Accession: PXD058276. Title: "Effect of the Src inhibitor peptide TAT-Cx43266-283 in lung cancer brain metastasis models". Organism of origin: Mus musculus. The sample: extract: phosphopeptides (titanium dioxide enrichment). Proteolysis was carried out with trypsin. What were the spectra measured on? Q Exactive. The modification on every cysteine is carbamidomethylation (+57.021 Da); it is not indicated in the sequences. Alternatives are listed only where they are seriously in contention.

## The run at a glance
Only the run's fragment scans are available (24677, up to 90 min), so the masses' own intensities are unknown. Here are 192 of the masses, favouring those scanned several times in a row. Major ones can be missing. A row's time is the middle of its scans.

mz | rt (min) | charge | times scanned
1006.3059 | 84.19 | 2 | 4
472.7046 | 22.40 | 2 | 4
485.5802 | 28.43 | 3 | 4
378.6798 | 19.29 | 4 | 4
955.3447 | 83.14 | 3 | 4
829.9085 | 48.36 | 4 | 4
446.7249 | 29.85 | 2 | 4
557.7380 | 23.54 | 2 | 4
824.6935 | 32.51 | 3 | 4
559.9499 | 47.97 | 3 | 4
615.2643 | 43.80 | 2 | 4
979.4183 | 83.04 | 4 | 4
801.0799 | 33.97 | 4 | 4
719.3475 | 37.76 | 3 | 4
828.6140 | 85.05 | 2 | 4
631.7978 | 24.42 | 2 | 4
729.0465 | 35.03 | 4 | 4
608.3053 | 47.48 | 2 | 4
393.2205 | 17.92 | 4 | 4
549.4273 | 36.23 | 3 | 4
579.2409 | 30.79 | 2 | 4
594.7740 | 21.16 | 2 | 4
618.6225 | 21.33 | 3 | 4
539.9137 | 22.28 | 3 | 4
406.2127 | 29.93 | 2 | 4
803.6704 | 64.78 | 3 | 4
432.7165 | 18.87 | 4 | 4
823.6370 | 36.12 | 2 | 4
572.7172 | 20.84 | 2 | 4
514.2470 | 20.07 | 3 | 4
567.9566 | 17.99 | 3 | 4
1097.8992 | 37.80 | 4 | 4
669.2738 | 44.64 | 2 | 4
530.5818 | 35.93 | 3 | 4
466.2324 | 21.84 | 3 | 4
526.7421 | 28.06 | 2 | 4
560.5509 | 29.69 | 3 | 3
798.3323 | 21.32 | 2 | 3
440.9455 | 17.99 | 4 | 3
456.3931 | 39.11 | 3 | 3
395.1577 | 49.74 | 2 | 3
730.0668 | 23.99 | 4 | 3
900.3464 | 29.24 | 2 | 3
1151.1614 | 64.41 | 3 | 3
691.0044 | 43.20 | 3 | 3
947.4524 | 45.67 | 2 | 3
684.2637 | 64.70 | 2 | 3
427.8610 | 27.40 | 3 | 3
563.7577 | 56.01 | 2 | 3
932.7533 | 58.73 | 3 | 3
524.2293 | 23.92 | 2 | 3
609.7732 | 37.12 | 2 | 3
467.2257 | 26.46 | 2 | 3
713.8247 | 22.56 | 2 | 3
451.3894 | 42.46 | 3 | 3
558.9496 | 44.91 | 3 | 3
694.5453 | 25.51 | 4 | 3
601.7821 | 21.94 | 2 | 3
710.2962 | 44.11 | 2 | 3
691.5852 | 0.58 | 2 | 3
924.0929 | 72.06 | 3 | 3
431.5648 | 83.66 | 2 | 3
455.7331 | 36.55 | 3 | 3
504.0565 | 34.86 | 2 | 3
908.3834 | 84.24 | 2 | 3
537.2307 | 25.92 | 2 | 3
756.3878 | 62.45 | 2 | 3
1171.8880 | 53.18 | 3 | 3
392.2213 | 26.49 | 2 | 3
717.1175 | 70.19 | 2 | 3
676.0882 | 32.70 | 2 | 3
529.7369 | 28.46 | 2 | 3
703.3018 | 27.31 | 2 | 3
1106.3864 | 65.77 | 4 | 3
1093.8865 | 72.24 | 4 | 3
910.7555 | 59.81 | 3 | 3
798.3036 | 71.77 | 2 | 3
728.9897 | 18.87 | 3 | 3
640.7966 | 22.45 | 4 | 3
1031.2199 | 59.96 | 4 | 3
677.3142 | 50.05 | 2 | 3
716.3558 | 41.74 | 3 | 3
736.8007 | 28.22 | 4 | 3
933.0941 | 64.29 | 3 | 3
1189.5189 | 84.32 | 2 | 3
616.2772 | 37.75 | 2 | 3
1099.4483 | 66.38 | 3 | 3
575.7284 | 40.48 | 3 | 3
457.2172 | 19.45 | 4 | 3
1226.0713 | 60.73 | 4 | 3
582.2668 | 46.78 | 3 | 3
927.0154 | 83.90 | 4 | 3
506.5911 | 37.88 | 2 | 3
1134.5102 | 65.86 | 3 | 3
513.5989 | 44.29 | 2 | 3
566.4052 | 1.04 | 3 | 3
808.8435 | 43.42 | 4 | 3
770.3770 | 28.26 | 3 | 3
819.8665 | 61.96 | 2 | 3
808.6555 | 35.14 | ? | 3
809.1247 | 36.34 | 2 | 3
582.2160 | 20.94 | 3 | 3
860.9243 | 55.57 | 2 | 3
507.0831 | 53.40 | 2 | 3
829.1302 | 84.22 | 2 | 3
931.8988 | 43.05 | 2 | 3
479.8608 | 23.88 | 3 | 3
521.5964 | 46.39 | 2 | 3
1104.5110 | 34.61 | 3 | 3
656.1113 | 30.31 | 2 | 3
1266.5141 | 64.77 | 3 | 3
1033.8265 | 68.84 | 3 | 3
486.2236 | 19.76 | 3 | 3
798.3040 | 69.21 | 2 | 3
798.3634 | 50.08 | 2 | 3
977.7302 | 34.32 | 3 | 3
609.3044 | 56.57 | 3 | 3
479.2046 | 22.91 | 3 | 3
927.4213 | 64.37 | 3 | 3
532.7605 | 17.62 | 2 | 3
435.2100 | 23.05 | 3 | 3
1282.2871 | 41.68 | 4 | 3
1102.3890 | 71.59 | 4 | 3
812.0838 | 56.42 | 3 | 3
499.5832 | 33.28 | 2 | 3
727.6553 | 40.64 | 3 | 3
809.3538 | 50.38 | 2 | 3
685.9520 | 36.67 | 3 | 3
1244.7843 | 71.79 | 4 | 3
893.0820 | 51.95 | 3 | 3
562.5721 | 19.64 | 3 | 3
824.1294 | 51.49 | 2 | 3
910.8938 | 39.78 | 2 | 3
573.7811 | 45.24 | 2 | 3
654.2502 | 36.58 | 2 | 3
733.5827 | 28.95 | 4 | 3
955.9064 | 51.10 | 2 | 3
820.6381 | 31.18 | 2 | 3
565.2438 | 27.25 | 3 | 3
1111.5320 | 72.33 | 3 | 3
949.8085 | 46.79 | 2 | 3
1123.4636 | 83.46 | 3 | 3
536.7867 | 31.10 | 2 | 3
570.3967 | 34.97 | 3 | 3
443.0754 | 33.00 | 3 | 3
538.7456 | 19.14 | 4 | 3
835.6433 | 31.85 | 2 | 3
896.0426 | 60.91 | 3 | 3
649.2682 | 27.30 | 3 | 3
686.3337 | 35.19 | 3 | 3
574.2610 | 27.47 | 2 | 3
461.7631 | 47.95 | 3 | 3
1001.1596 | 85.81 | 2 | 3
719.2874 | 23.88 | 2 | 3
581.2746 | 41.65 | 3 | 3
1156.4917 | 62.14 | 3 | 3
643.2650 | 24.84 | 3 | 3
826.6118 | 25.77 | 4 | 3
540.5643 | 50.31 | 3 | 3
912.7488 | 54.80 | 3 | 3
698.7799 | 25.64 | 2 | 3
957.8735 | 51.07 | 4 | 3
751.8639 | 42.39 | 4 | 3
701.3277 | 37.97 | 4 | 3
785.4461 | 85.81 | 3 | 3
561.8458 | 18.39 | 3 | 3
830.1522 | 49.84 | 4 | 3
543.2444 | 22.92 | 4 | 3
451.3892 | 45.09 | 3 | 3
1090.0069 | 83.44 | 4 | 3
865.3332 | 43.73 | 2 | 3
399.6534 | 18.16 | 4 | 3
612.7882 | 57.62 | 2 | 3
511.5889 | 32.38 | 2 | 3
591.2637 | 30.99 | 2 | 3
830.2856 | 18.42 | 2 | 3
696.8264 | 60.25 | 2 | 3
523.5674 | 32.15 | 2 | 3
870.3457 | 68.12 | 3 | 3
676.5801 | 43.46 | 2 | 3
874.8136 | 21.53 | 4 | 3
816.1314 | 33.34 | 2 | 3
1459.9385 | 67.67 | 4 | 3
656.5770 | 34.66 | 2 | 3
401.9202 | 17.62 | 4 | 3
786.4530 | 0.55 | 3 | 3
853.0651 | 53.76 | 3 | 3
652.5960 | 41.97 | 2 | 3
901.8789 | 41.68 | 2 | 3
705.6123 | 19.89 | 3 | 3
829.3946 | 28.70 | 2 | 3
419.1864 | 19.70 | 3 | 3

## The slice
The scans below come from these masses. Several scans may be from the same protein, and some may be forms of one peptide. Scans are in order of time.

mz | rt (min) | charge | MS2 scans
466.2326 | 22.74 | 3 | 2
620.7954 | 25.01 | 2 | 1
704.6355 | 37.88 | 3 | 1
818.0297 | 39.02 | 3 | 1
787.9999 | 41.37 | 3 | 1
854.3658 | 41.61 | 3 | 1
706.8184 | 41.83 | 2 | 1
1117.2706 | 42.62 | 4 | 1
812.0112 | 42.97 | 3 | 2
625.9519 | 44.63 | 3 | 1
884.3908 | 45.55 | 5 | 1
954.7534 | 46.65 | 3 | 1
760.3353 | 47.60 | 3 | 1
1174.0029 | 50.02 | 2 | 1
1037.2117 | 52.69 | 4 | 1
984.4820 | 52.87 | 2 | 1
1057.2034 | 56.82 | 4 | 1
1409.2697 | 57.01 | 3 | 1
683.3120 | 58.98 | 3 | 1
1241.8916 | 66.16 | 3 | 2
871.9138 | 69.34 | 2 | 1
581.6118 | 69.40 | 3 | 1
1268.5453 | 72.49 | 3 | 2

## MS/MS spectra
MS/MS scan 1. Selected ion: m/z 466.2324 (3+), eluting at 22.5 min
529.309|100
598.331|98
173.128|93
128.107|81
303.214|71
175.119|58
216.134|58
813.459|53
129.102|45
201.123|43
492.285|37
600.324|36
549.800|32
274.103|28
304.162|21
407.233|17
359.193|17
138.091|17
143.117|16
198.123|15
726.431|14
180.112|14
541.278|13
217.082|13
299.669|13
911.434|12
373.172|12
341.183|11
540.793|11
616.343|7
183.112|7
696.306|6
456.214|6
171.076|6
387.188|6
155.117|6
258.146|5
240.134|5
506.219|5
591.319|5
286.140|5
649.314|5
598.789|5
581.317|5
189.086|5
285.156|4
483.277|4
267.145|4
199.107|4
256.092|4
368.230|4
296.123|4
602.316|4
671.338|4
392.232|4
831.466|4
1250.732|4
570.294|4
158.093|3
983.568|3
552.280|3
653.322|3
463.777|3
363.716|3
Sequence: VTDGISKS(+79.97)PEKR, 99%
Explained peaks: y4 (529.309); y5-H3PO4 (598.331); a2 (173.128); y2 (303.214); y1 (175.119); internal SK (216.134); y7-H3PO4 (813.459); b2 (201.123); y9-H3PO4^2 (492.285); y11-H3PO4^2 (600.324); y10-H3PO4^2 (549.800); internal TDG (274.103); y7-H3PO4^2 (407.233); internal SK-H2O (198.123); y6-H3PO4 (726.431); y9^2 (541.278); internal TD (217.082); y5-H3PO4^2 (299.669); y7 (911.434); b4 (373.172); b2-H2O (183.112); y5 (696.306); internal TDGI (387.188); internal EK (258.146); internal EK-H2O (240.134); internal DGI (286.140); y11^2 (649.314); y10^2 (598.789); internal TD-CO (189.086); internal TDG-H2O (256.092); y1-NH3 (158.093); y9-H3PO4 (983.568); y8-H3PO4^2 (463.777); y6-H3PO4^2 (363.716)

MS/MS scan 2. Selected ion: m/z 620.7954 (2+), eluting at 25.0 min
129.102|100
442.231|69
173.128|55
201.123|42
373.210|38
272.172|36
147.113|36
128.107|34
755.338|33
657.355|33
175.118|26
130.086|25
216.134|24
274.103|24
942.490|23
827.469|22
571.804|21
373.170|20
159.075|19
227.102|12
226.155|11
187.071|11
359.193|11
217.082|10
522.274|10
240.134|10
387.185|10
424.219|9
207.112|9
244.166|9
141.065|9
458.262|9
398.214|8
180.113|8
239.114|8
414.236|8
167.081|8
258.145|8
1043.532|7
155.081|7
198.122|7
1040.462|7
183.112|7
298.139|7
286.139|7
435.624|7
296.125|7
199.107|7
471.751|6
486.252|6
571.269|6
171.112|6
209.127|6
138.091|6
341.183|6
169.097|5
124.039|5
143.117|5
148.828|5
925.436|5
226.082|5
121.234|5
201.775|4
Relative to scan 1, this peptide measures about 156.10 Da lighter. Shared peaks include that scan's b2 and b4. Shifted by that mass, divided by the ion's charge: that scan's y2 to 147.113 (y1 here), y4 to 373.210 (y3 here), y7 to 755.338 (y6 here), y11^2 to 571.269 (y10^2 here).
Sequence: VTDGISKS(+79.97)PEK, 98%
Explained peaks: y1-H2O (129.102); y4-H3PO4 (442.231); a2 (173.128); b2 (201.123); y3 (373.210); y1 (147.113); y6 (755.338); y6-H3PO4 (657.355); y1-NH3 (130.086); internal SK (216.134); internal TDG (274.103); y9-H3PO4 (942.490); y8-H3PO4 (827.469); p-H3PO4^2 (571.804); b4 (373.170); internal PE (227.102); internal TD (217.082); y10-H3PO4^2 (522.274); internal TDGI (387.185); a5 (458.262); y8-H3PO4^2 (414.236); y2-H2O (258.145); y10-H3PO4 (1043.532); internal SK-H2O (198.122); y9 (1040.462); b2-H2O (183.112); b3-H2O (298.139); internal DGI (286.139); internal PE-CO (199.107); y9-H3PO4^2 (471.751); b5 (486.252); y10^2 (571.269); internal GI (171.112); internal GI-CO (143.117); y8 (925.436)

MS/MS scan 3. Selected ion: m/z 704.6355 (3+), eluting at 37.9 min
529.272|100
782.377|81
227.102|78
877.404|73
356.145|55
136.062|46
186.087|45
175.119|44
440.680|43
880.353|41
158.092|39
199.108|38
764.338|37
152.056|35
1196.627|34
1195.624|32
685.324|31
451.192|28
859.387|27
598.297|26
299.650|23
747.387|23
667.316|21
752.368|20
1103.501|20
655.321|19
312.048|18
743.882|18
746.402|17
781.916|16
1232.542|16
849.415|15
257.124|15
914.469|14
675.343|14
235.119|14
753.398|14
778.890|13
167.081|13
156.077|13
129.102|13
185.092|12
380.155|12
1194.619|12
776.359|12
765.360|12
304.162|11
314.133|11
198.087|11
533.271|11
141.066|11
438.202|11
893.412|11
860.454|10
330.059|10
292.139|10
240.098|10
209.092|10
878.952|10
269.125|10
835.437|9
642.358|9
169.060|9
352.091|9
Sequence: TPDHPSELPEEPSS(+79.97)PQER, 98%
Explained peaks: y4 (529.272); y7-H3PO4 (782.377); internal PE (227.102); b8 (877.404); internal PEE (356.145); y1 (175.119); y7^2 (440.680); y7 (880.353); y1-NH3 (158.092); b2 (199.108); y6-H3PO4 (685.324); b4 (451.192); b8-H2O (859.387); y5-H3PO4 (598.297); y5-H3PO4^2 (299.650); b10 (1103.501); b11 (1232.542); a8 (849.415); internal HP (235.119); internal PS-H2O (167.081); internal PS (185.092); y2 (304.162); b3 (314.133); internal PE-H2O (209.092); internal PSS(+79.97) (352.091)

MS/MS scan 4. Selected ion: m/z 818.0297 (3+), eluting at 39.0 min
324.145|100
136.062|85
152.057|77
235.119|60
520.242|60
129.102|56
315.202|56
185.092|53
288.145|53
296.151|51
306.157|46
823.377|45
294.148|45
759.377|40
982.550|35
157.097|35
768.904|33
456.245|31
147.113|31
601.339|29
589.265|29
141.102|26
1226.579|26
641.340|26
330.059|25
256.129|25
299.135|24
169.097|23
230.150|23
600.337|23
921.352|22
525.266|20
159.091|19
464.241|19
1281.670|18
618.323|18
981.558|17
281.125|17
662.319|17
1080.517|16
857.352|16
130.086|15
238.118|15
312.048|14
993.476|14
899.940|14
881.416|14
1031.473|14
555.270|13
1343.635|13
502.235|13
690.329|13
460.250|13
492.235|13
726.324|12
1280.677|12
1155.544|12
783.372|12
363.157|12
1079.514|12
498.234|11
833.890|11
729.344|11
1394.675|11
Sequence: APHWTSASLTEAAAHPHS(+79.97)PEM(+15.99)K, 99%
Explained peaks: y4 (520.242); y1-H2O (129.102); b3-H2O (288.145); b3 (306.157); y7-H3PO4 (823.377); y2 (294.148); y4-CH4SO (456.245); y1 (147.113); y5-H3PO4 (589.265); a2 (141.102); b2 (169.097); y2-CH4SO (230.150); y7 (921.352); imm(W) (159.091); a4 (464.241); b13^2 (662.319); y7-CH4SO (857.352); y1-NH3 (130.086); y17-H3PO4^2 (881.416); y9-H3PO4 (1031.473); y4-H2O (502.235); b4 (492.235); y6-H3PO4 (726.324); b14 (1394.675)

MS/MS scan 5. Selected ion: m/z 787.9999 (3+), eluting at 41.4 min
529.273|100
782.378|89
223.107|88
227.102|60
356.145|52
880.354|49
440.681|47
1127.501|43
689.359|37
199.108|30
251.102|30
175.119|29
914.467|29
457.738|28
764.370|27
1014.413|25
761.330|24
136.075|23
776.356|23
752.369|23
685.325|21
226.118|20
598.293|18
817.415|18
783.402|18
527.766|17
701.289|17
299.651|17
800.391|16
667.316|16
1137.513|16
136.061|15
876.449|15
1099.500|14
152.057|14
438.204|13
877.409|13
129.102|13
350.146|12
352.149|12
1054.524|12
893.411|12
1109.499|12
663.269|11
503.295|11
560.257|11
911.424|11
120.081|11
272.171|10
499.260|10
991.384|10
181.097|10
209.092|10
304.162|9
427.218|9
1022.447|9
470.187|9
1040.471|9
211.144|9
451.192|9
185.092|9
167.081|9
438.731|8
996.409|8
Relative to scan 3, the neutral mass is about 250.09 Da heavier. Recurring here: that scan's y1, y2, y4, y7 and y7^2. Shifted by that mass: that scan's b4 to 701.289 (b6 here), b8 to 1127.501 (b10 here).
Sequence: SYTPDHPSELPEEPSS(+79.97)PQER, 98%
Explained peaks: y4 (529.273); y7-H3PO4 (782.378); a2 (223.107); internal PE (227.102); internal PEE (356.145); y7 (880.354); y7^2 (440.681); b10 (1127.501); internal TP (199.108); b2 (251.102); y1 (175.119); b9 (1014.413); imm(Y) (136.075); y6-H3PO4 (685.325); internal PQ (226.118); y5-H3PO4 (598.293); b6 (701.289); y5-H3PO4^2 (299.651); y10-H3PO4 (1137.513); a10 (1099.500); internal PDH (350.146); b3 (352.149); b10-H2O (1109.499); internal PDHPSE (663.269); y8-H3PO4 (911.424); y8-H2O (991.384); internal TP-H2O (181.097); internal PE-H2O (209.092); y2 (304.162); internal PSEL (427.218); y9-H3PO4 (1040.471); internal LP (211.144); internal TPDH (451.192); internal PS (185.092); internal PS-H2O (167.081); b9-H2O (996.409)

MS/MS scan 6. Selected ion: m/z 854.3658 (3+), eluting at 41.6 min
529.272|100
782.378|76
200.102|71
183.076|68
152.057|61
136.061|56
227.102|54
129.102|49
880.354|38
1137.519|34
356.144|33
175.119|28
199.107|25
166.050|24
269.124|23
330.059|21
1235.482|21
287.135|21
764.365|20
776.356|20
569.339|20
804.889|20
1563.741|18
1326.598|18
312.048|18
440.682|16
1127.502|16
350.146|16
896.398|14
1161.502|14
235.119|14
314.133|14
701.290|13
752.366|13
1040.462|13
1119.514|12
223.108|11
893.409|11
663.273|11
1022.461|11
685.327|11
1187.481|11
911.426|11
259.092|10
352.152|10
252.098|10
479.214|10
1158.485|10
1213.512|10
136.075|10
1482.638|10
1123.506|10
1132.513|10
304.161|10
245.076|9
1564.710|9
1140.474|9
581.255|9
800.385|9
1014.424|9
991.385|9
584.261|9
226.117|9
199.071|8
Relative to scan 5, this peptide measures about 199.10 Da heavier. Shared peaks include that scan's y1, y2, y4, y7 and y7^2. Moved by the same mass: scan 5's b9 to 1213.512 (b11 here), b10 to 1326.598 (b12 here).
Sequence: AQSYTPDHPSELPEEPSS(+79.97)PQER, 80%; alternatively AQSYTPDHPSELPEEPS(+79.97)SPQER, 15%
Explained peaks (top candidate): y4 (529.272); y7-H3PO4 (782.378); b2 (200.102); b2-NH3 (183.076); internal PE (227.102); y7 (880.354); y10-H3PO4 (1137.519); internal PEE (356.144); y1 (175.119); internal TP (199.107); b3-H2O (269.124); y10 (1235.482); b3 (287.135); b12 (1326.598); y7^2 (440.682); internal PDH (350.146); internal HP (235.119); internal TPD (314.133); y9-H3PO4 (1040.462); internal PDHPSE (663.273); y6-H3PO4 (685.327); y8-H3PO4 (911.426); internal EE (259.092); internal SYT (352.152); b11 (1213.512); imm(Y) (136.075); y20-H3PO4^2 (1132.513); y2 (304.161); y8-H2O (991.385); internal PQ (226.117)

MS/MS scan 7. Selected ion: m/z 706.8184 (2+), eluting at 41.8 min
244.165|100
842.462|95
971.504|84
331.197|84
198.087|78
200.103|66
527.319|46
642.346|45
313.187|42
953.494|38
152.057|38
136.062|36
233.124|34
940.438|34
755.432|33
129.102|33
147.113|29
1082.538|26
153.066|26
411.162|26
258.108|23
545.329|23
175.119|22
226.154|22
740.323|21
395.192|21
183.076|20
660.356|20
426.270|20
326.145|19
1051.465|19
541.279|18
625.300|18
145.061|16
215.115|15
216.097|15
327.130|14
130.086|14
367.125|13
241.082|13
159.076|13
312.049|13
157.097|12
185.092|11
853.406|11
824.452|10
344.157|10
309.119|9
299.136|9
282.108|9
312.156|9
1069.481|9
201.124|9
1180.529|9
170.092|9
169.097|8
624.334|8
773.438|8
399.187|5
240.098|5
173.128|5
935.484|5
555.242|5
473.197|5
Sequence: GSAQESLDTIS(+79.97)PK, 98%
Explained peaks: y2 (244.165); y8-H3PO4 (842.462); y9-H3PO4 (971.504); b3-H2O (198.087); internal AQ (200.103); y5-H3PO4 (527.319); y6-H3PO4 (642.346); y3-H3PO4 (313.187); y8 (940.438); y7-H3PO4 (755.432); y1-H2O (129.102); y1 (147.113); y3 (411.162); internal QE (258.108); y2-H2O (226.154); y6 (740.323); y4-H3PO4 (426.270); b4-H2O (326.145); y9-H2O (1051.465); y5 (625.300); b2 (145.061); b3 (216.097); b4-NH3 (327.130); y1-NH3 (130.086); internal SA (159.076); y7 (853.406); b4 (344.157); y9 (1069.481); internal SL (201.124); internal QE-H2O (240.098); internal SL-CO (173.128); b5 (473.197)

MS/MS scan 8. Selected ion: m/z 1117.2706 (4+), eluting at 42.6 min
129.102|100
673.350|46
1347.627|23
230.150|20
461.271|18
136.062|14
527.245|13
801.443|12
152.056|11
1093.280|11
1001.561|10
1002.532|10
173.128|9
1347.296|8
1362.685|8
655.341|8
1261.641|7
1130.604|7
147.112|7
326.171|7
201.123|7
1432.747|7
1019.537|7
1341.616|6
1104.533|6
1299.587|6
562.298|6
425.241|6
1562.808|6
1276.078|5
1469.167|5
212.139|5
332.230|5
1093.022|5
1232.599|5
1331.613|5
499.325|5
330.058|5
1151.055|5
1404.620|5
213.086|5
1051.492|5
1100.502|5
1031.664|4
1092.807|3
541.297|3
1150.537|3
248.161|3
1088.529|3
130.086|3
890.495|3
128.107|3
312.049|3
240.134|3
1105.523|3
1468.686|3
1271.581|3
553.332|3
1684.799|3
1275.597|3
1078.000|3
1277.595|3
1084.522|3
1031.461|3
Sequence: VTKPDLVHQEAVDKEESYES(+79.97)SGEHESLTMESLKPDEGKK, 55%; alternatively VTKPDLVHQEAVDKEESYESS(+79.97)GEHESLTMESLKPDEGKK, 25%; alternatively VTKPDLVHQEAVDKEES(+79.97)YESSGEHESLTMESLKPDEGKK, 10%
Explained peaks (top candidate): y1-H2O (129.102); y6 (673.350); y4 (461.271); internal PDEGK (527.245); y7 (801.443); y9 (1001.561); a2 (173.128); y12 (1362.685); y6-H2O (655.341); y11 (1261.641); y10 (1130.604); y1 (147.112); internal PDL (326.171); b2 (201.123); b13 (1432.747); internal PDLVH (562.298); internal PDLV (425.241); y14 (1562.808); y3 (332.230); y25-H3PO4^2 (1404.620); y19^2 (1051.492); b5 (541.297); y21-H3PO4^2 (1150.537); y1-NH3 (130.086); y26-H3PO4^2 (1468.686); y33^3 (1271.581); y23-H3PO4^2 (1275.597)

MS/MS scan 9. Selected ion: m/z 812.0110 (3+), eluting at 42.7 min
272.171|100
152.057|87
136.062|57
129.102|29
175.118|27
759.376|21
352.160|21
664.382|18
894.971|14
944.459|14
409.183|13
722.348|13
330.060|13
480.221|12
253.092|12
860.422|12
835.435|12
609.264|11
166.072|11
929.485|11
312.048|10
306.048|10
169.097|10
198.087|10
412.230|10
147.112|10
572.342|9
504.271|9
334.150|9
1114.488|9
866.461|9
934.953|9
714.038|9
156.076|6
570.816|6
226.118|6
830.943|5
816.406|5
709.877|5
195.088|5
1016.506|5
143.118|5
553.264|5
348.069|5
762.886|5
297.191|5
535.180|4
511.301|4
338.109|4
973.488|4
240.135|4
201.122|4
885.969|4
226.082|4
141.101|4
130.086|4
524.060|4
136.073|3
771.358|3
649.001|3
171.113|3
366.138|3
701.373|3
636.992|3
Sequence: VDHGAEIITQS(+79.97)PSRSS(+79.97)VAS(+79.97)PR, 30%; alternatively VDHGAEIITQS(+79.97)PSRS(+79.97)SVAS(+79.97)PR, 25%; alternatively VDHGAEIITQS(+79.97)PS(+79.97)RSSVAS(+79.97)PR, 25%
Explained peaks (top candidate): y2 (272.171); y1 (175.118); b3 (352.160); b4 (409.183); b7 (722.348); b5 (480.221); b8 (835.435); b6 (609.264); y4-H3PO4 (412.230); b3-H2O (334.150); y10-H3PO4^2 (553.264); y5-H3PO4 (511.301); internal S(+79.97)VA (338.109)

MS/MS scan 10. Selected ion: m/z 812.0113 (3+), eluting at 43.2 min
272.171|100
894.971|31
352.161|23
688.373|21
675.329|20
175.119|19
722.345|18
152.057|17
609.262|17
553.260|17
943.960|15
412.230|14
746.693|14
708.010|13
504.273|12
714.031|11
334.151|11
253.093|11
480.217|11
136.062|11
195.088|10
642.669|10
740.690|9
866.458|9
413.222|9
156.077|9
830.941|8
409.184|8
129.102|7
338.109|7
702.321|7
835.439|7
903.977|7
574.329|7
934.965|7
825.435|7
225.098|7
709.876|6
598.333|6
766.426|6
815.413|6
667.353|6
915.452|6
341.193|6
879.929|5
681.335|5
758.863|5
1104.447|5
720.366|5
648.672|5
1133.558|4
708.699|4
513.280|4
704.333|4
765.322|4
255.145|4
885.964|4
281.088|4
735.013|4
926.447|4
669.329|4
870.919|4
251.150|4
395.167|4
Sequence: VDHGAEIITQS(+79.97)PSRS(+79.97)SVAS(+79.97)PR, 55%; alternatively VDHGAEIITQS(+79.97)PS(+79.97)RSSVAS(+79.97)PR, 20%; alternatively VDHGAEIITQS(+79.97)PSRSS(+79.97)VAS(+79.97)PR, 10%
Explained peaks (top candidate): y2 (272.171); b3 (352.161); y1 (175.119); b7 (722.345); b6 (609.262); y10-H3PO4^2 (553.260); y4-H3PO4 (412.230); b3-H2O (334.151); internal DH (253.093); b5 (480.217); internal HG (195.088); b4 (409.184); internal VAS(+79.97) (338.109); internal DH-CO (225.098); y6-H3PO4 (598.333); y3-H3PO4 (341.193); b11-H3PO4 (1133.558); b7-H2O (704.333); y7-H3PO4 (765.322); y2-NH3 (255.145); internal HGAE (395.167)

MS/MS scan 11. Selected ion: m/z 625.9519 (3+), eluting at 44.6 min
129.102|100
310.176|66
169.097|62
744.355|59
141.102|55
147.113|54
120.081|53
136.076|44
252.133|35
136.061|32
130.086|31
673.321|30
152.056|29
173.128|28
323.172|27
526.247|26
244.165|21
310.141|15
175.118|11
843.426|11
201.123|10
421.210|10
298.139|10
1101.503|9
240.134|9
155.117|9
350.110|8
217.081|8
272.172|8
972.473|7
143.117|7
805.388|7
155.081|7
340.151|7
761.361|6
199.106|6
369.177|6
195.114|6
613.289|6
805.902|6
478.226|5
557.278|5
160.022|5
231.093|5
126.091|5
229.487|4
Sequence: APAT(+79.97)PEKEEVAFSEYK, 99%
Explained peaks: y1-H2O (129.102); y2 (310.176); b2 (169.097); y6 (744.355); a2 (141.102); y1 (147.113); imm(F) (120.081); imm(Y) (136.076); y1-NH3 (130.086); y5 (673.321); b4-H3PO4 (323.172); y4 (526.247); y7 (843.426); y3-H2O (421.210); y9 (1101.503); b3 (240.134); internal PAT(+79.97) (350.110); internal SE (217.081); y8 (972.473); y14-H3PO4^2 (805.388); y8-NH3^2 (478.226)

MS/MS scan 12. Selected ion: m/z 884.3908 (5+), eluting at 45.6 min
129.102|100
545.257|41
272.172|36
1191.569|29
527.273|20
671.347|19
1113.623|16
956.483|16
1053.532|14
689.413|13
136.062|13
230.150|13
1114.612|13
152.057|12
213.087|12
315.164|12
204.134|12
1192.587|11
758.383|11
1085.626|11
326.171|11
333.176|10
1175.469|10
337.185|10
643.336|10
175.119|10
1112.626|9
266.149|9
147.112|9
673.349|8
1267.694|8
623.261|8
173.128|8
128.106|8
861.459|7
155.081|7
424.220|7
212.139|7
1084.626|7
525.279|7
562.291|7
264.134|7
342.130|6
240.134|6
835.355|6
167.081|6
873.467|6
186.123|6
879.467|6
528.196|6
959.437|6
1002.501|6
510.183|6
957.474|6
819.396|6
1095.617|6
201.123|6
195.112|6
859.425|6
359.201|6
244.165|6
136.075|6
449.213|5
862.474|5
Sequence: VTKPDLVHQEAVDKEESYES(+79.97)SGEHES(+79.97)LTMESLKPDEGK, 10%; alternatively VTKPDLVHQEAVDKEESYESS(+79.97)GEHES(+79.97)LTMESLKPDEGK, 5%; alternatively VTKPDLVHQEAVDKEESYES(+79.97)S(+79.97)GEHESLTMESLKPDEGK, 5%; alternatively VTKPDLVHQEAVDKEES(+79.97)YESSGEHES(+79.97)LTMESLKPDEGK, 5%
Explained peaks (top candidate): y1-H2O (129.102); y5 (545.257); y3-H2O (315.164); y2 (204.134); y3 (333.176); y20^2 (1175.469); y1 (147.112); y6 (673.349); a2 (173.128); y8 (873.467); y2-H2O (186.123); y9 (1002.501); b2 (201.123); imm(Y) (136.075)

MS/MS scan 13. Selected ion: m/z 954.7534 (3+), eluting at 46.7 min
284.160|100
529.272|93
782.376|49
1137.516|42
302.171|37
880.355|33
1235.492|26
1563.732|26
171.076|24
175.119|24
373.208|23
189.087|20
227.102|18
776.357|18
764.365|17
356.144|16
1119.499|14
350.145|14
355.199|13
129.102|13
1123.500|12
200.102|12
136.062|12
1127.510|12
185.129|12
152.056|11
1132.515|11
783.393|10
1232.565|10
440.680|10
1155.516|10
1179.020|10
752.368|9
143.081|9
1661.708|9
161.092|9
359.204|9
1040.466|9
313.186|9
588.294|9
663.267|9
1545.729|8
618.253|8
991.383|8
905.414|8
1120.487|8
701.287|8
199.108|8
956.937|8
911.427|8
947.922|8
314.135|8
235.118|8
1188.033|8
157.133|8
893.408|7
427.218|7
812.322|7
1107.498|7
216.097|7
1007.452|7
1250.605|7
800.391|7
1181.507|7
Relative to scan 5, this peptide measures about 500.26 Da heavier. The peaks in common include that scan's y1, y4, y7 and y7^2.
Sequence: STLAQSYTPDHPSELPEEPSS(+79.97)PQER, 75%; alternatively STLAQSYTPDHPSELPEEPS(+79.97)SPQER, 20%
Explained peaks (top candidate): b3-H2O (284.160); y4 (529.272); y7-H3PO4 (782.376); y10-H3PO4 (1137.516); b3 (302.171); y7 (880.355); y10 (1235.492); y14-H3PO4 (1563.732); b2-H2O (171.076); y1 (175.119); b4 (373.208); b2 (189.087); internal PE (227.102); internal PEE (356.144); internal PDH (350.145); b4-H2O (355.199); internal AQ (200.102); internal LA (185.129); y20-H3PO4^2 (1132.515); y7^2 (440.680); y14 (1661.708); a2 (161.092); internal LAQ (313.186); b6 (588.294); y10^2 (618.253); y8-H2O (991.383); internal TP (199.108); y17-H3PO4^2 (956.937); y8-H3PO4 (911.427); internal TPD (314.135); internal HP (235.118); internal LA-CO (157.133); internal PSEL (427.218); internal QS (216.097); y18-H3PO4^2 (1007.452); y11-H3PO4 (1250.605)

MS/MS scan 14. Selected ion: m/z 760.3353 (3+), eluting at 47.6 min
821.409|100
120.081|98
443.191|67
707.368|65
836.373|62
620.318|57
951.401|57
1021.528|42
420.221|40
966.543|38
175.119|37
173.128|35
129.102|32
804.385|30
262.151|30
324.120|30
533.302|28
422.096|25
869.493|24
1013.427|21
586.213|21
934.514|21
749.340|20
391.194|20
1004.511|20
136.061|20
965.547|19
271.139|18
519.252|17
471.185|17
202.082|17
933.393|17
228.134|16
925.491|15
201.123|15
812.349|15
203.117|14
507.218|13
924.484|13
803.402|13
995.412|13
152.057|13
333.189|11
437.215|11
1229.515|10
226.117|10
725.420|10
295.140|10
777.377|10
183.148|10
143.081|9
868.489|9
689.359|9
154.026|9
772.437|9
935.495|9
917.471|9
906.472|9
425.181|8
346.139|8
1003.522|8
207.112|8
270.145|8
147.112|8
Sequence: GVS(+79.97)GDREENSFSLNSSISSAR, 98%
Explained peaks: y8 (821.409); imm(F) (120.081); y7 (707.368); y10 (1021.528); y4 (420.221); y1 (175.119); internal SL-CO (173.128); a2 (129.102); y8-NH3 (804.385); y5 (533.302); b10-H3PO4 (1013.427); internal NS (202.082); internal LN (228.134); internal SL (201.123); b8-H3PO4 (812.349); b10-H3PO4^2 (507.218); y8-H2O (803.402); y3 (333.189); b3-H3PO4 (226.117); y7-H2O (689.359); y9-NH3 (917.471); y10-H2O (1003.522)

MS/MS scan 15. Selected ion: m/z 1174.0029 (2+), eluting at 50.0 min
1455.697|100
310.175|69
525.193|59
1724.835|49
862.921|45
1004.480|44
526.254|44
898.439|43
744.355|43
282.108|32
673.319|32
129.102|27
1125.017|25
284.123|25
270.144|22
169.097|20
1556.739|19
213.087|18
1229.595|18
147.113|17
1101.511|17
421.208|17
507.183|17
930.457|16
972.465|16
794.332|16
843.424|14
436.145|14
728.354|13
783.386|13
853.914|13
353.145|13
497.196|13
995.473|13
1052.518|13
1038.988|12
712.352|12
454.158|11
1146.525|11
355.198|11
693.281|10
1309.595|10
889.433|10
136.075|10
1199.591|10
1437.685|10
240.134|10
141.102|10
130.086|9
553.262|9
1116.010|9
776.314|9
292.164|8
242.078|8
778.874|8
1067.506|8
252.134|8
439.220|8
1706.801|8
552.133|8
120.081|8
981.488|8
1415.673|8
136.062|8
Compared with scan 11, this peptide measures about 471.16 Da heavier. Shared peaks include that scan's y1, y2, y4, y5, y6, y7, y8 and y9.
Sequence: DGS(+79.97)PDAPATPEKEEVAFSEYK, 99%
Explained peaks: y12 (1455.697); y2 (310.175); b6-H3PO4 (525.193); y15 (1724.835); y15^2 (862.921); y18^2 (1004.480); y4 (526.254); y16^2 (898.439); y6 (744.355); y5 (673.319); y1-H2O (129.102); p-H3PO4^2 (1125.017); internal PDA (284.123); internal PAT (270.144); internal AP (169.097); y13 (1556.739); internal PD (213.087); y10 (1229.595); y1 (147.113); y9 (1101.511); y3-H2O (421.208); y8 (972.465); b9-H3PO4 (794.332); y7 (843.424); y12^2 (728.354); y15-H2O^2 (853.914); y18-H2O^2 (995.473); y19-H3PO4^2 (1038.988); internal PEKEEV (712.352); b5-H3PO4 (454.158); internal PEK (355.198); b8-H3PO4 (693.281); y16-H2O^2 (889.433); imm(Y) (136.075); y12-H2O (1437.685); internal APA (240.134); internal AP-CO (141.102); y1-NH3 (130.086); internal PDAPAT (553.262); y2-H2O (292.164); b3-H3PO4 (242.078); y13^2 (778.874); y20-H3PO4^2 (1067.506); internal PAT-H2O (252.134); y3 (439.220); b5 (552.133); imm(F) (120.081)

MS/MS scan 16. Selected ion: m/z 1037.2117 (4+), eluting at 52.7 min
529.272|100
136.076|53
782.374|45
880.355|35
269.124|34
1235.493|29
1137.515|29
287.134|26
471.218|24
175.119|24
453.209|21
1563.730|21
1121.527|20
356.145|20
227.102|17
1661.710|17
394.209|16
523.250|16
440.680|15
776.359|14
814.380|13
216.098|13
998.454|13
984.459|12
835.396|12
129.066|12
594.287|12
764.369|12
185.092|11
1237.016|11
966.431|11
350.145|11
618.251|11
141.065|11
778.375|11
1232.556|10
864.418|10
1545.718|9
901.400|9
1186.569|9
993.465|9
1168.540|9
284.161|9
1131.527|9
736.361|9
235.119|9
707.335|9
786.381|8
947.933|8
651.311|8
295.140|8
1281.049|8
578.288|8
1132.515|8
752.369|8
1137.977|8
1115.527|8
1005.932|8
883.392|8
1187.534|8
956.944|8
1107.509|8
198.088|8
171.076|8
Compared with scan 5, the neutral mass is about 1783.84 Da heavier. Recurring here: that scan's y1, y4, y7 and y7^2.
Sequence: ASQPSPPAQEAGYSTLAQSYTPDHPSELPEEPSS(+79.97)PQER, 65%; alternatively ASQPSPPAQEAGYSTLAQSYTPDHPSELPEEPS(+79.97)SPQER, 25%
Explained peaks (top candidate): y4 (529.272); imm(Y) (136.076); y7-H3PO4 (782.374); y7 (880.355); b3-H2O (269.124); y10 (1235.493); b3 (287.134); b5 (471.218); y1 (175.119); b5-H2O (453.209); y14-H3PO4 (1563.730); b12 (1121.527); internal PEE (356.145); internal PE (227.102); y14 (1661.710); internal PPAQ (394.209); internal PPAQE (523.250); y7^2 (440.680); internal SQ (216.098); internal AG (129.066); internal PPAQEA (594.287); internal PS (185.092); y21-NH3^2 (1237.016); internal PDH (350.145); y10^2 (618.251); b2-H2O (141.065); b9 (864.418); b10 (993.465); b8 (736.361); internal HP (235.119); y22^2 (1281.049); y20-H3PO4^2 (1132.515); y19^2 (1137.977); y17^2 (1005.932); y17-H3PO4^2 (956.944); internal SQ-H2O (198.088)

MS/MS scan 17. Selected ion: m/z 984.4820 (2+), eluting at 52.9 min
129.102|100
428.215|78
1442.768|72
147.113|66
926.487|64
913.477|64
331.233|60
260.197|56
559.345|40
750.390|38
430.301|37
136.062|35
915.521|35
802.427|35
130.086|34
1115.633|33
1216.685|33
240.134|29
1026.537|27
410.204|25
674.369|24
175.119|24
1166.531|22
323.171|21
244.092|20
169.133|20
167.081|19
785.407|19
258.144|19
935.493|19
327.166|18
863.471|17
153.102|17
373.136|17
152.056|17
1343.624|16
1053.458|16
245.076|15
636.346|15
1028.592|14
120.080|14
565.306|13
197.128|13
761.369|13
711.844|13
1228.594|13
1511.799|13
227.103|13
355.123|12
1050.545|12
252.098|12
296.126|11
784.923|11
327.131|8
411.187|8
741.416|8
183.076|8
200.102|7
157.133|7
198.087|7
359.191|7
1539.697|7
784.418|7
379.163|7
Sequence: KETS(+79.97)PETSLIQDEVALK, 99%
Explained peaks: y1-H2O (129.102); b4-H3PO4 (428.215); y13 (1442.768); y1 (147.113); y3 (331.233); y2 (260.197); y5 (559.345); y4 (430.301); y8 (915.521); y7 (802.427); y1-NH3 (130.086); y10 (1115.633); y11 (1216.685); b2-H2O (240.134); y6 (674.369); b10 (1166.531); internal QD (244.092); y7-NH3 (785.407); b2 (258.144); p-H3PO4^2 (935.493); internal QDE (373.136); b9 (1053.458); internal DE (245.076); y9 (1028.592); y14-H3PO4 (1511.799); internal PE (227.103); internal QDE-H2O (355.123); b3 (359.191); y7-H2O (784.418)

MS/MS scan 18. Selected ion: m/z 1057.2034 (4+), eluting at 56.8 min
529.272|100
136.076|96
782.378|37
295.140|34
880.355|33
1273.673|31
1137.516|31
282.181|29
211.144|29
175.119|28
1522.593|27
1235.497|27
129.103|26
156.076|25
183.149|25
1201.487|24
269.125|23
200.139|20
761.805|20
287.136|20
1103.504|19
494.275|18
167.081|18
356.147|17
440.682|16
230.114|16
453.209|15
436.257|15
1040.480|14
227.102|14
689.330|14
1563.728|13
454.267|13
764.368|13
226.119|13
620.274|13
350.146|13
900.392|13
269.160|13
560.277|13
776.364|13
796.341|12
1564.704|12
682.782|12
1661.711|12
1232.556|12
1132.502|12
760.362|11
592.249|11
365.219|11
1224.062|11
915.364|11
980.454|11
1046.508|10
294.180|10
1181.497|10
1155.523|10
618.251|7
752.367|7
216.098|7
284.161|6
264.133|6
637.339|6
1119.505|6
Against scan 5, the neutral mass is about 1863.81 Da heavier. Shared peaks include that scan's y1, y4, y7 and y7^2.
Sequence: ASQPS(+79.97)PPAQEAGYSTLAQSYTPDHPSELPEEPSS(+79.97)PQER, 60%; alternatively ASQPS(+79.97)PPAQEAGYSTLAQSYTPDHPSELPEEPS(+79.97)SPQER, 20%
Explained peaks (top candidate): y4 (529.272); imm(Y) (136.076); y7-H3PO4 (782.378); y7 (880.355); internal LP (211.144); y1 (175.119); y10 (1235.497); internal LP-CO (183.149); b12 (1201.487); b3-H2O (269.125); b3 (287.136); b12-H3PO4 (1103.504); internal PEE (356.147); y7^2 (440.682); b5-H3PO4 (453.209); internal PE (227.102); y14-H3PO4 (1563.728); internal QP (226.119); internal PDH (350.146); y14 (1661.711); y20-H3PO4^2 (1132.502); y20^2 (1181.497); y10^2 (618.251); internal SQ (216.098)

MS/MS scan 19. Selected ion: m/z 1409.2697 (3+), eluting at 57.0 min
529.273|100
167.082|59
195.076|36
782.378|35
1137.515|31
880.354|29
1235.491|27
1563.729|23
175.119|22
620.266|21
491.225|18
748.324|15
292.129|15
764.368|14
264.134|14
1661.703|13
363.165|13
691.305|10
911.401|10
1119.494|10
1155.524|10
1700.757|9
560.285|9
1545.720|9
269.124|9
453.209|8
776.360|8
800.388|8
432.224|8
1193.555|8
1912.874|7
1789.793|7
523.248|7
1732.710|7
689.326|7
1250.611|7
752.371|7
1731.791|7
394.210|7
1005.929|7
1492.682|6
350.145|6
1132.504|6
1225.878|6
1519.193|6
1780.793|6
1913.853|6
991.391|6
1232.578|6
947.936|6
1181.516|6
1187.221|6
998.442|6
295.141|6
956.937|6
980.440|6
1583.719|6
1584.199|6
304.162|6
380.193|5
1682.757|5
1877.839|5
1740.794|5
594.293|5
Relative to scan 5, the neutral mass is about 1863.81 Da heavier. The peaks in common include that scan's y1, y2, y4 and y7.
Sequence: ASQPS(+79.97)PPAQEAGYSTLAQSYTPDHPSELPEEPSS(+79.97)PQER, 50%; alternatively ASQPS(+79.97)PPAQEAGYSTLAQSYTPDHPSELPEEPS(+79.97)SPQER, 15%; alternatively AS(+79.97)QPSPPAQEAGYSTLAQSYTPDHPSELPEEPSS(+79.97)PQER, 15%
Explained peaks (top candidate): y4 (529.273); y7-H3PO4 (782.378); y10-H3PO4 (1137.515); y7 (880.354); y10 (1235.491); y14-H3PO4 (1563.729); y1 (175.119); internal AGY (292.129); y14 (1661.703); b3-H2O (269.124); b5-H3PO4 (453.209); y3 (432.224); y17-H3PO4 (1912.874); y32^2 (1789.793); internal PPAQE (523.248); y11-H3PO4 (1250.611); internal PPAQ (394.210); y17^2 (1005.929); y27-H3PO4^2 (1492.682); internal PDH (350.145); y20-H3PO4^2 (1132.504); y32-H2O^2 (1780.793); y8-H2O (991.391); y20^2 (1181.516); y17-H3PO4^2 (956.937); y2 (304.162); y32-H3PO4^2 (1740.794); internal PPAQEA (594.293)

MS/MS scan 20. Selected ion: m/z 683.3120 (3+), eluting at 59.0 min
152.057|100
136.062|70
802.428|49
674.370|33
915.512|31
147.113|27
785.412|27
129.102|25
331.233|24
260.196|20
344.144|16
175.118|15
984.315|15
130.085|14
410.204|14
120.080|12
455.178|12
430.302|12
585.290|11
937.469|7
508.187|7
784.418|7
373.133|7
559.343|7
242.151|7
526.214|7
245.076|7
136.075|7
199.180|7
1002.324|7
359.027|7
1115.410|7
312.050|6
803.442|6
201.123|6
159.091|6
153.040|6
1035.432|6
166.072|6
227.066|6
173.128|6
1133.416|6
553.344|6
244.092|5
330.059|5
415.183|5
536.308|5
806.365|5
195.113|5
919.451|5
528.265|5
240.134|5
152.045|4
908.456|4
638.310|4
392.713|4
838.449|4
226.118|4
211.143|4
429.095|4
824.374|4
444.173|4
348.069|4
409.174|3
Against scan 17, the neutral mass is about 79.96 Da heavier. Recurring here: scan 17's y1, y2, y3, y4, y5, y6, y7 and y8. Shifted by that mass: that scan's b9 to 1133.416.
Sequence: KET(+79.97)S(+79.97)PETSLIQDEVALK, 60%; alternatively KETS(+79.97)PET(+79.97)SLIQDEVALK, 20%; alternatively KETS(+79.97)PETS(+79.97)LIQDEVALK, 10%
Explained peaks (top candidate): y7 (802.428); y6 (674.370); y8 (915.512); y1 (147.113); y1-H2O (129.102); y3 (331.233); y2 (260.196); internal DEV (344.144); y1-NH3 (130.085); y4 (430.302); y7-H2O (784.418); internal QDE (373.133); y5 (559.343); b8-H2O (1002.324); b9-H2O (1115.410); b9-H3PO4 (1035.432); b9 (1133.416); internal PETS (415.183); internal PETSL (528.265); b2-H2O (240.134); y7-H2O^2 (392.713)

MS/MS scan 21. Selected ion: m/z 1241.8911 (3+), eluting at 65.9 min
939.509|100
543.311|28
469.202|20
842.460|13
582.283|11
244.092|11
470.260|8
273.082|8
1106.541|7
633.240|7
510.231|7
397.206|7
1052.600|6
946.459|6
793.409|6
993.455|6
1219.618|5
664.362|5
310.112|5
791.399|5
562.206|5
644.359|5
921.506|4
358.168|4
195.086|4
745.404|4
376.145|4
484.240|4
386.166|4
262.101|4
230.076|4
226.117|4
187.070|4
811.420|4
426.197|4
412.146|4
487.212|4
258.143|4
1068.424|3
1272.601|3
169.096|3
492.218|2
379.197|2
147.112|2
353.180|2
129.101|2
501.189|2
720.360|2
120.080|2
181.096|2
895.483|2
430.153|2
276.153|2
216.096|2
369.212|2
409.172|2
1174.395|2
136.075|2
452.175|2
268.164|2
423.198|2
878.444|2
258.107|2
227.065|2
Sequence: GHDLSPLASDILTNTSGS(+79.97)MDEGDDYLPPTTPAVEK, 35%; alternatively GHDLSPLASDILTNTS(+79.97)GSMDEGDDYLPPTTPAVEK, 35%; alternatively GHDLSPLASDILTNT(+79.97)SGSMDEGDDYLPPTTPAVEK, 15%; alternatively GHDLSPLASDILT(+79.97)NTSGSMDEGDDYLPPTTPAVEK, 10%
Explained peaks (top candidate): y9 (939.509); y5 (543.311); y8 (842.460); y9^2 (470.260); b11 (1106.541); b5 (510.231); internal PPTT (397.206); y10 (1052.600); b10 (993.455); b12 (1219.618); b3 (310.112); b8 (791.399); y6 (644.359); y9-H2O (921.506); b2 (195.086); y7 (745.404); internal PLASD (484.240); internal EG (187.070); y2-H2O (258.143); internal PA (169.096); b5-H2O (492.218); y1 (147.112); y1-H2O (129.101); b7 (720.360); y2 (276.153); internal TN (216.096); internal SPLA (369.212); imm(Y) (136.075); internal PAV (268.164); b4 (423.198); b9 (878.444)

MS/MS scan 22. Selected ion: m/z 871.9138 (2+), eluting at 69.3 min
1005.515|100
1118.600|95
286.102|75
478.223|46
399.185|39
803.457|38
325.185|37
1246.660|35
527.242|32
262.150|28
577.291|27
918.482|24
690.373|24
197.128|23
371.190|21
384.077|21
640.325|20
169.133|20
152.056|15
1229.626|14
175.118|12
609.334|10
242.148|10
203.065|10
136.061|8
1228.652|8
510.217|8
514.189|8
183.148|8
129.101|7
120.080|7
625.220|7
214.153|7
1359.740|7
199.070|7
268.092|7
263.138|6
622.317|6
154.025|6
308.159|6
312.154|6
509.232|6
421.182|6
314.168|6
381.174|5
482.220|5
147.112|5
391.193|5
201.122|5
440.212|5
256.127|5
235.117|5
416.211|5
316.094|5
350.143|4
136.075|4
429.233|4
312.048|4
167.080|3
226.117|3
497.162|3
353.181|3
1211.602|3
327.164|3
Sequence: SDT(+79.97)LQISDLLVSESR, 75%; alternatively S(+79.97)DTLQISDLLVSESR, 20%
Explained peaks (top candidate): y9 (1005.515); y10 (1118.600); b3-H3PO4 (286.102); y4 (478.223); b4-H3PO4 (399.185); y7 (803.457); y11 (1246.660); b5-H3PO4 (527.242); y2 (262.150); y5 (577.291); y8 (918.482); y6 (690.373); b3 (384.077); b6-H3PO4 (640.325); y11-NH3 (1229.626); y1 (175.118); internal LQ (242.148); b2 (203.065); y11-H2O (1228.652); b5 (625.220); internal LQ-CO (214.153); y12 (1359.740); y3 (391.193); internal IS (201.122); internal ISDL (429.233); b4 (497.162)

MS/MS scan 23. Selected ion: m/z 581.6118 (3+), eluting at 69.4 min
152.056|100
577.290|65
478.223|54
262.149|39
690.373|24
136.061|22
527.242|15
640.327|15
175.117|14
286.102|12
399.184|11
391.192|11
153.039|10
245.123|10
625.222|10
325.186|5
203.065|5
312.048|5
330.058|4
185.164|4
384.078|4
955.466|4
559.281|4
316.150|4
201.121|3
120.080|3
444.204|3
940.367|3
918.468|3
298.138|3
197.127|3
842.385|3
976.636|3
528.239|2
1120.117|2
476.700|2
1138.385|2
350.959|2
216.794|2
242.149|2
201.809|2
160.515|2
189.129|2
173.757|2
Sequence: SDT(+79.97)LQISDLLVSESR, 90%; alternatively S(+79.97)DTLQISDLLVSESR, 10%
Explained peaks (top candidate): y5 (577.290); y4 (478.223); y2 (262.149); y6 (690.373); b5-H3PO4 (527.242); b6-H3PO4 (640.327); y1 (175.117); b3-H3PO4 (286.102); b4-H3PO4 (399.184); y3 (391.192); y2-NH3 (245.123); b5 (625.222); b2 (203.065); b3 (384.078); b9-H3PO4 (955.466); y5-H2O (559.281); internal ISD (316.150); internal IS (201.121); internal QISD (444.204); b8 (940.367); internal ISD-H2O (298.138); b8-H3PO4 (842.385); internal LQ (242.149)

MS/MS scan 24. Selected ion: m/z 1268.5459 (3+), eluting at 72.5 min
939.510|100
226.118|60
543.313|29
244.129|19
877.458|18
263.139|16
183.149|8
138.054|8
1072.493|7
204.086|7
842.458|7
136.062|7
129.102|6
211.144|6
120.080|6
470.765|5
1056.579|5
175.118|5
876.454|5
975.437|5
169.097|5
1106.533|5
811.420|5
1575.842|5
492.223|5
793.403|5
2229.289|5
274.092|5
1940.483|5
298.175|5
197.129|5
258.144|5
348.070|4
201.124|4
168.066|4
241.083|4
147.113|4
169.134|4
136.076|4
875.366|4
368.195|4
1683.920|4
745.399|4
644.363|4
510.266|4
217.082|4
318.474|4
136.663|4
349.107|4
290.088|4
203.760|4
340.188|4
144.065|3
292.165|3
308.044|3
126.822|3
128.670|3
Sequence: none found

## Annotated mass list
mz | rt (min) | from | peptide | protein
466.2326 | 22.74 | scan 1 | VTDGISKS(+79.97)PEKR | Map2
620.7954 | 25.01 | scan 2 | VTDGISKS(+79.97)PEK | Map2
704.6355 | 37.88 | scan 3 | TPDHPSELPEEPSS(+79.97)PQER | Map2
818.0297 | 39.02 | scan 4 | APHWTSASLTEAAAHPHS(+79.97)PEM(+15.99)K | Map2
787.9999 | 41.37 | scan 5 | SYTPDHPSELPEEPSS(+79.97)PQER | Map2
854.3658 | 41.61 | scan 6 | AQSYTPDHPSELPEEPSS(+79.97)PQER (site uncertain) | Map2
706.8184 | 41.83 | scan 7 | GSAQESLDTIS(+79.97)PK | Map2
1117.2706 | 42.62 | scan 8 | VTKPDLVHQEAVDKEESYES(+79.97)SGEHESLTMESLKPDEGKK (site uncertain) | Map2
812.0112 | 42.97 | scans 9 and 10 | VDHGAEIITQS(+79.97)PSRS(+79.97)SVAS(+79.97)PR (site uncertain) | Map2
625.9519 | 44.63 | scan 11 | APAT(+79.97)PEKEEVAFSEYK | Map2
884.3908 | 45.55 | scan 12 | VTKPDLVHQEAVDKEESYES(+79.97)SGEHES(+79.97)LTMESLKPDEGK (only a guess) | Map2, if the peptide is right
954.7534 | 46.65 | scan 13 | STLAQSYTPDHPSELPEEPSS(+79.97)PQER (site uncertain) | Map2
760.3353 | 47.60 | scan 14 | GVS(+79.97)GDREENSFSLNSSISSAR | Map2
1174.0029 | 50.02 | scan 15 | DGS(+79.97)PDAPATPEKEEVAFSEYK | Map2
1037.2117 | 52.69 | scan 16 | ASQPSPPAQEAGYSTLAQSYTPDHPSELPEEPSS(+79.97)PQER (site uncertain) | Map2
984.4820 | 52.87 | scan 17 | KETS(+79.97)PETSLIQDEVALK | Map2
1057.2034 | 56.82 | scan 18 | ASQPS(+79.97)PPAQEAGYSTLAQSYTPDHPSELPEEPSS(+79.97)PQER (uncertain) | Map2, if the peptide is right
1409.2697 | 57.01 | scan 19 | ASQPS(+79.97)PPAQEAGYSTLAQSYTPDHPSELPEEPSS(+79.97)PQER (site uncertain) | Map2
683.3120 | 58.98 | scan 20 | KET(+79.97)S(+79.97)PETSLIQDEVALK (site uncertain) | Map2
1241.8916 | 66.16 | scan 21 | GHDLSPLASDILTNTSGS(+79.97)MDEGDDYLPPTTPAVEK (site uncertain) | Map2
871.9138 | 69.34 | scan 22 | SDT(+79.97)LQISDLLVSESR (site uncertain) | Map2
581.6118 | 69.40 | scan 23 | SDT(+79.97)LQISDLLVSESR (site uncertain) | Map2
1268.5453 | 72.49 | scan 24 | not assigned | -

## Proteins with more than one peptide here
- Scans 1, 2, 3, 4, 5, 6, 7, 8, 9, 10, 11, 13, 14, 15, 16, 17, 19, 20, 21, 22 and 23: 17 peptides of Microtubule-associated protein 2 (Map2, P20357). These scans cover residues 11-32, 598-610, 622-659, 722-756, 1120-1174, 1258-1272, 1350-1370, 1532-1543, 1558-1578 and 1773-1793 of its 1828 residues. Scans 12 and 18 may belong here too.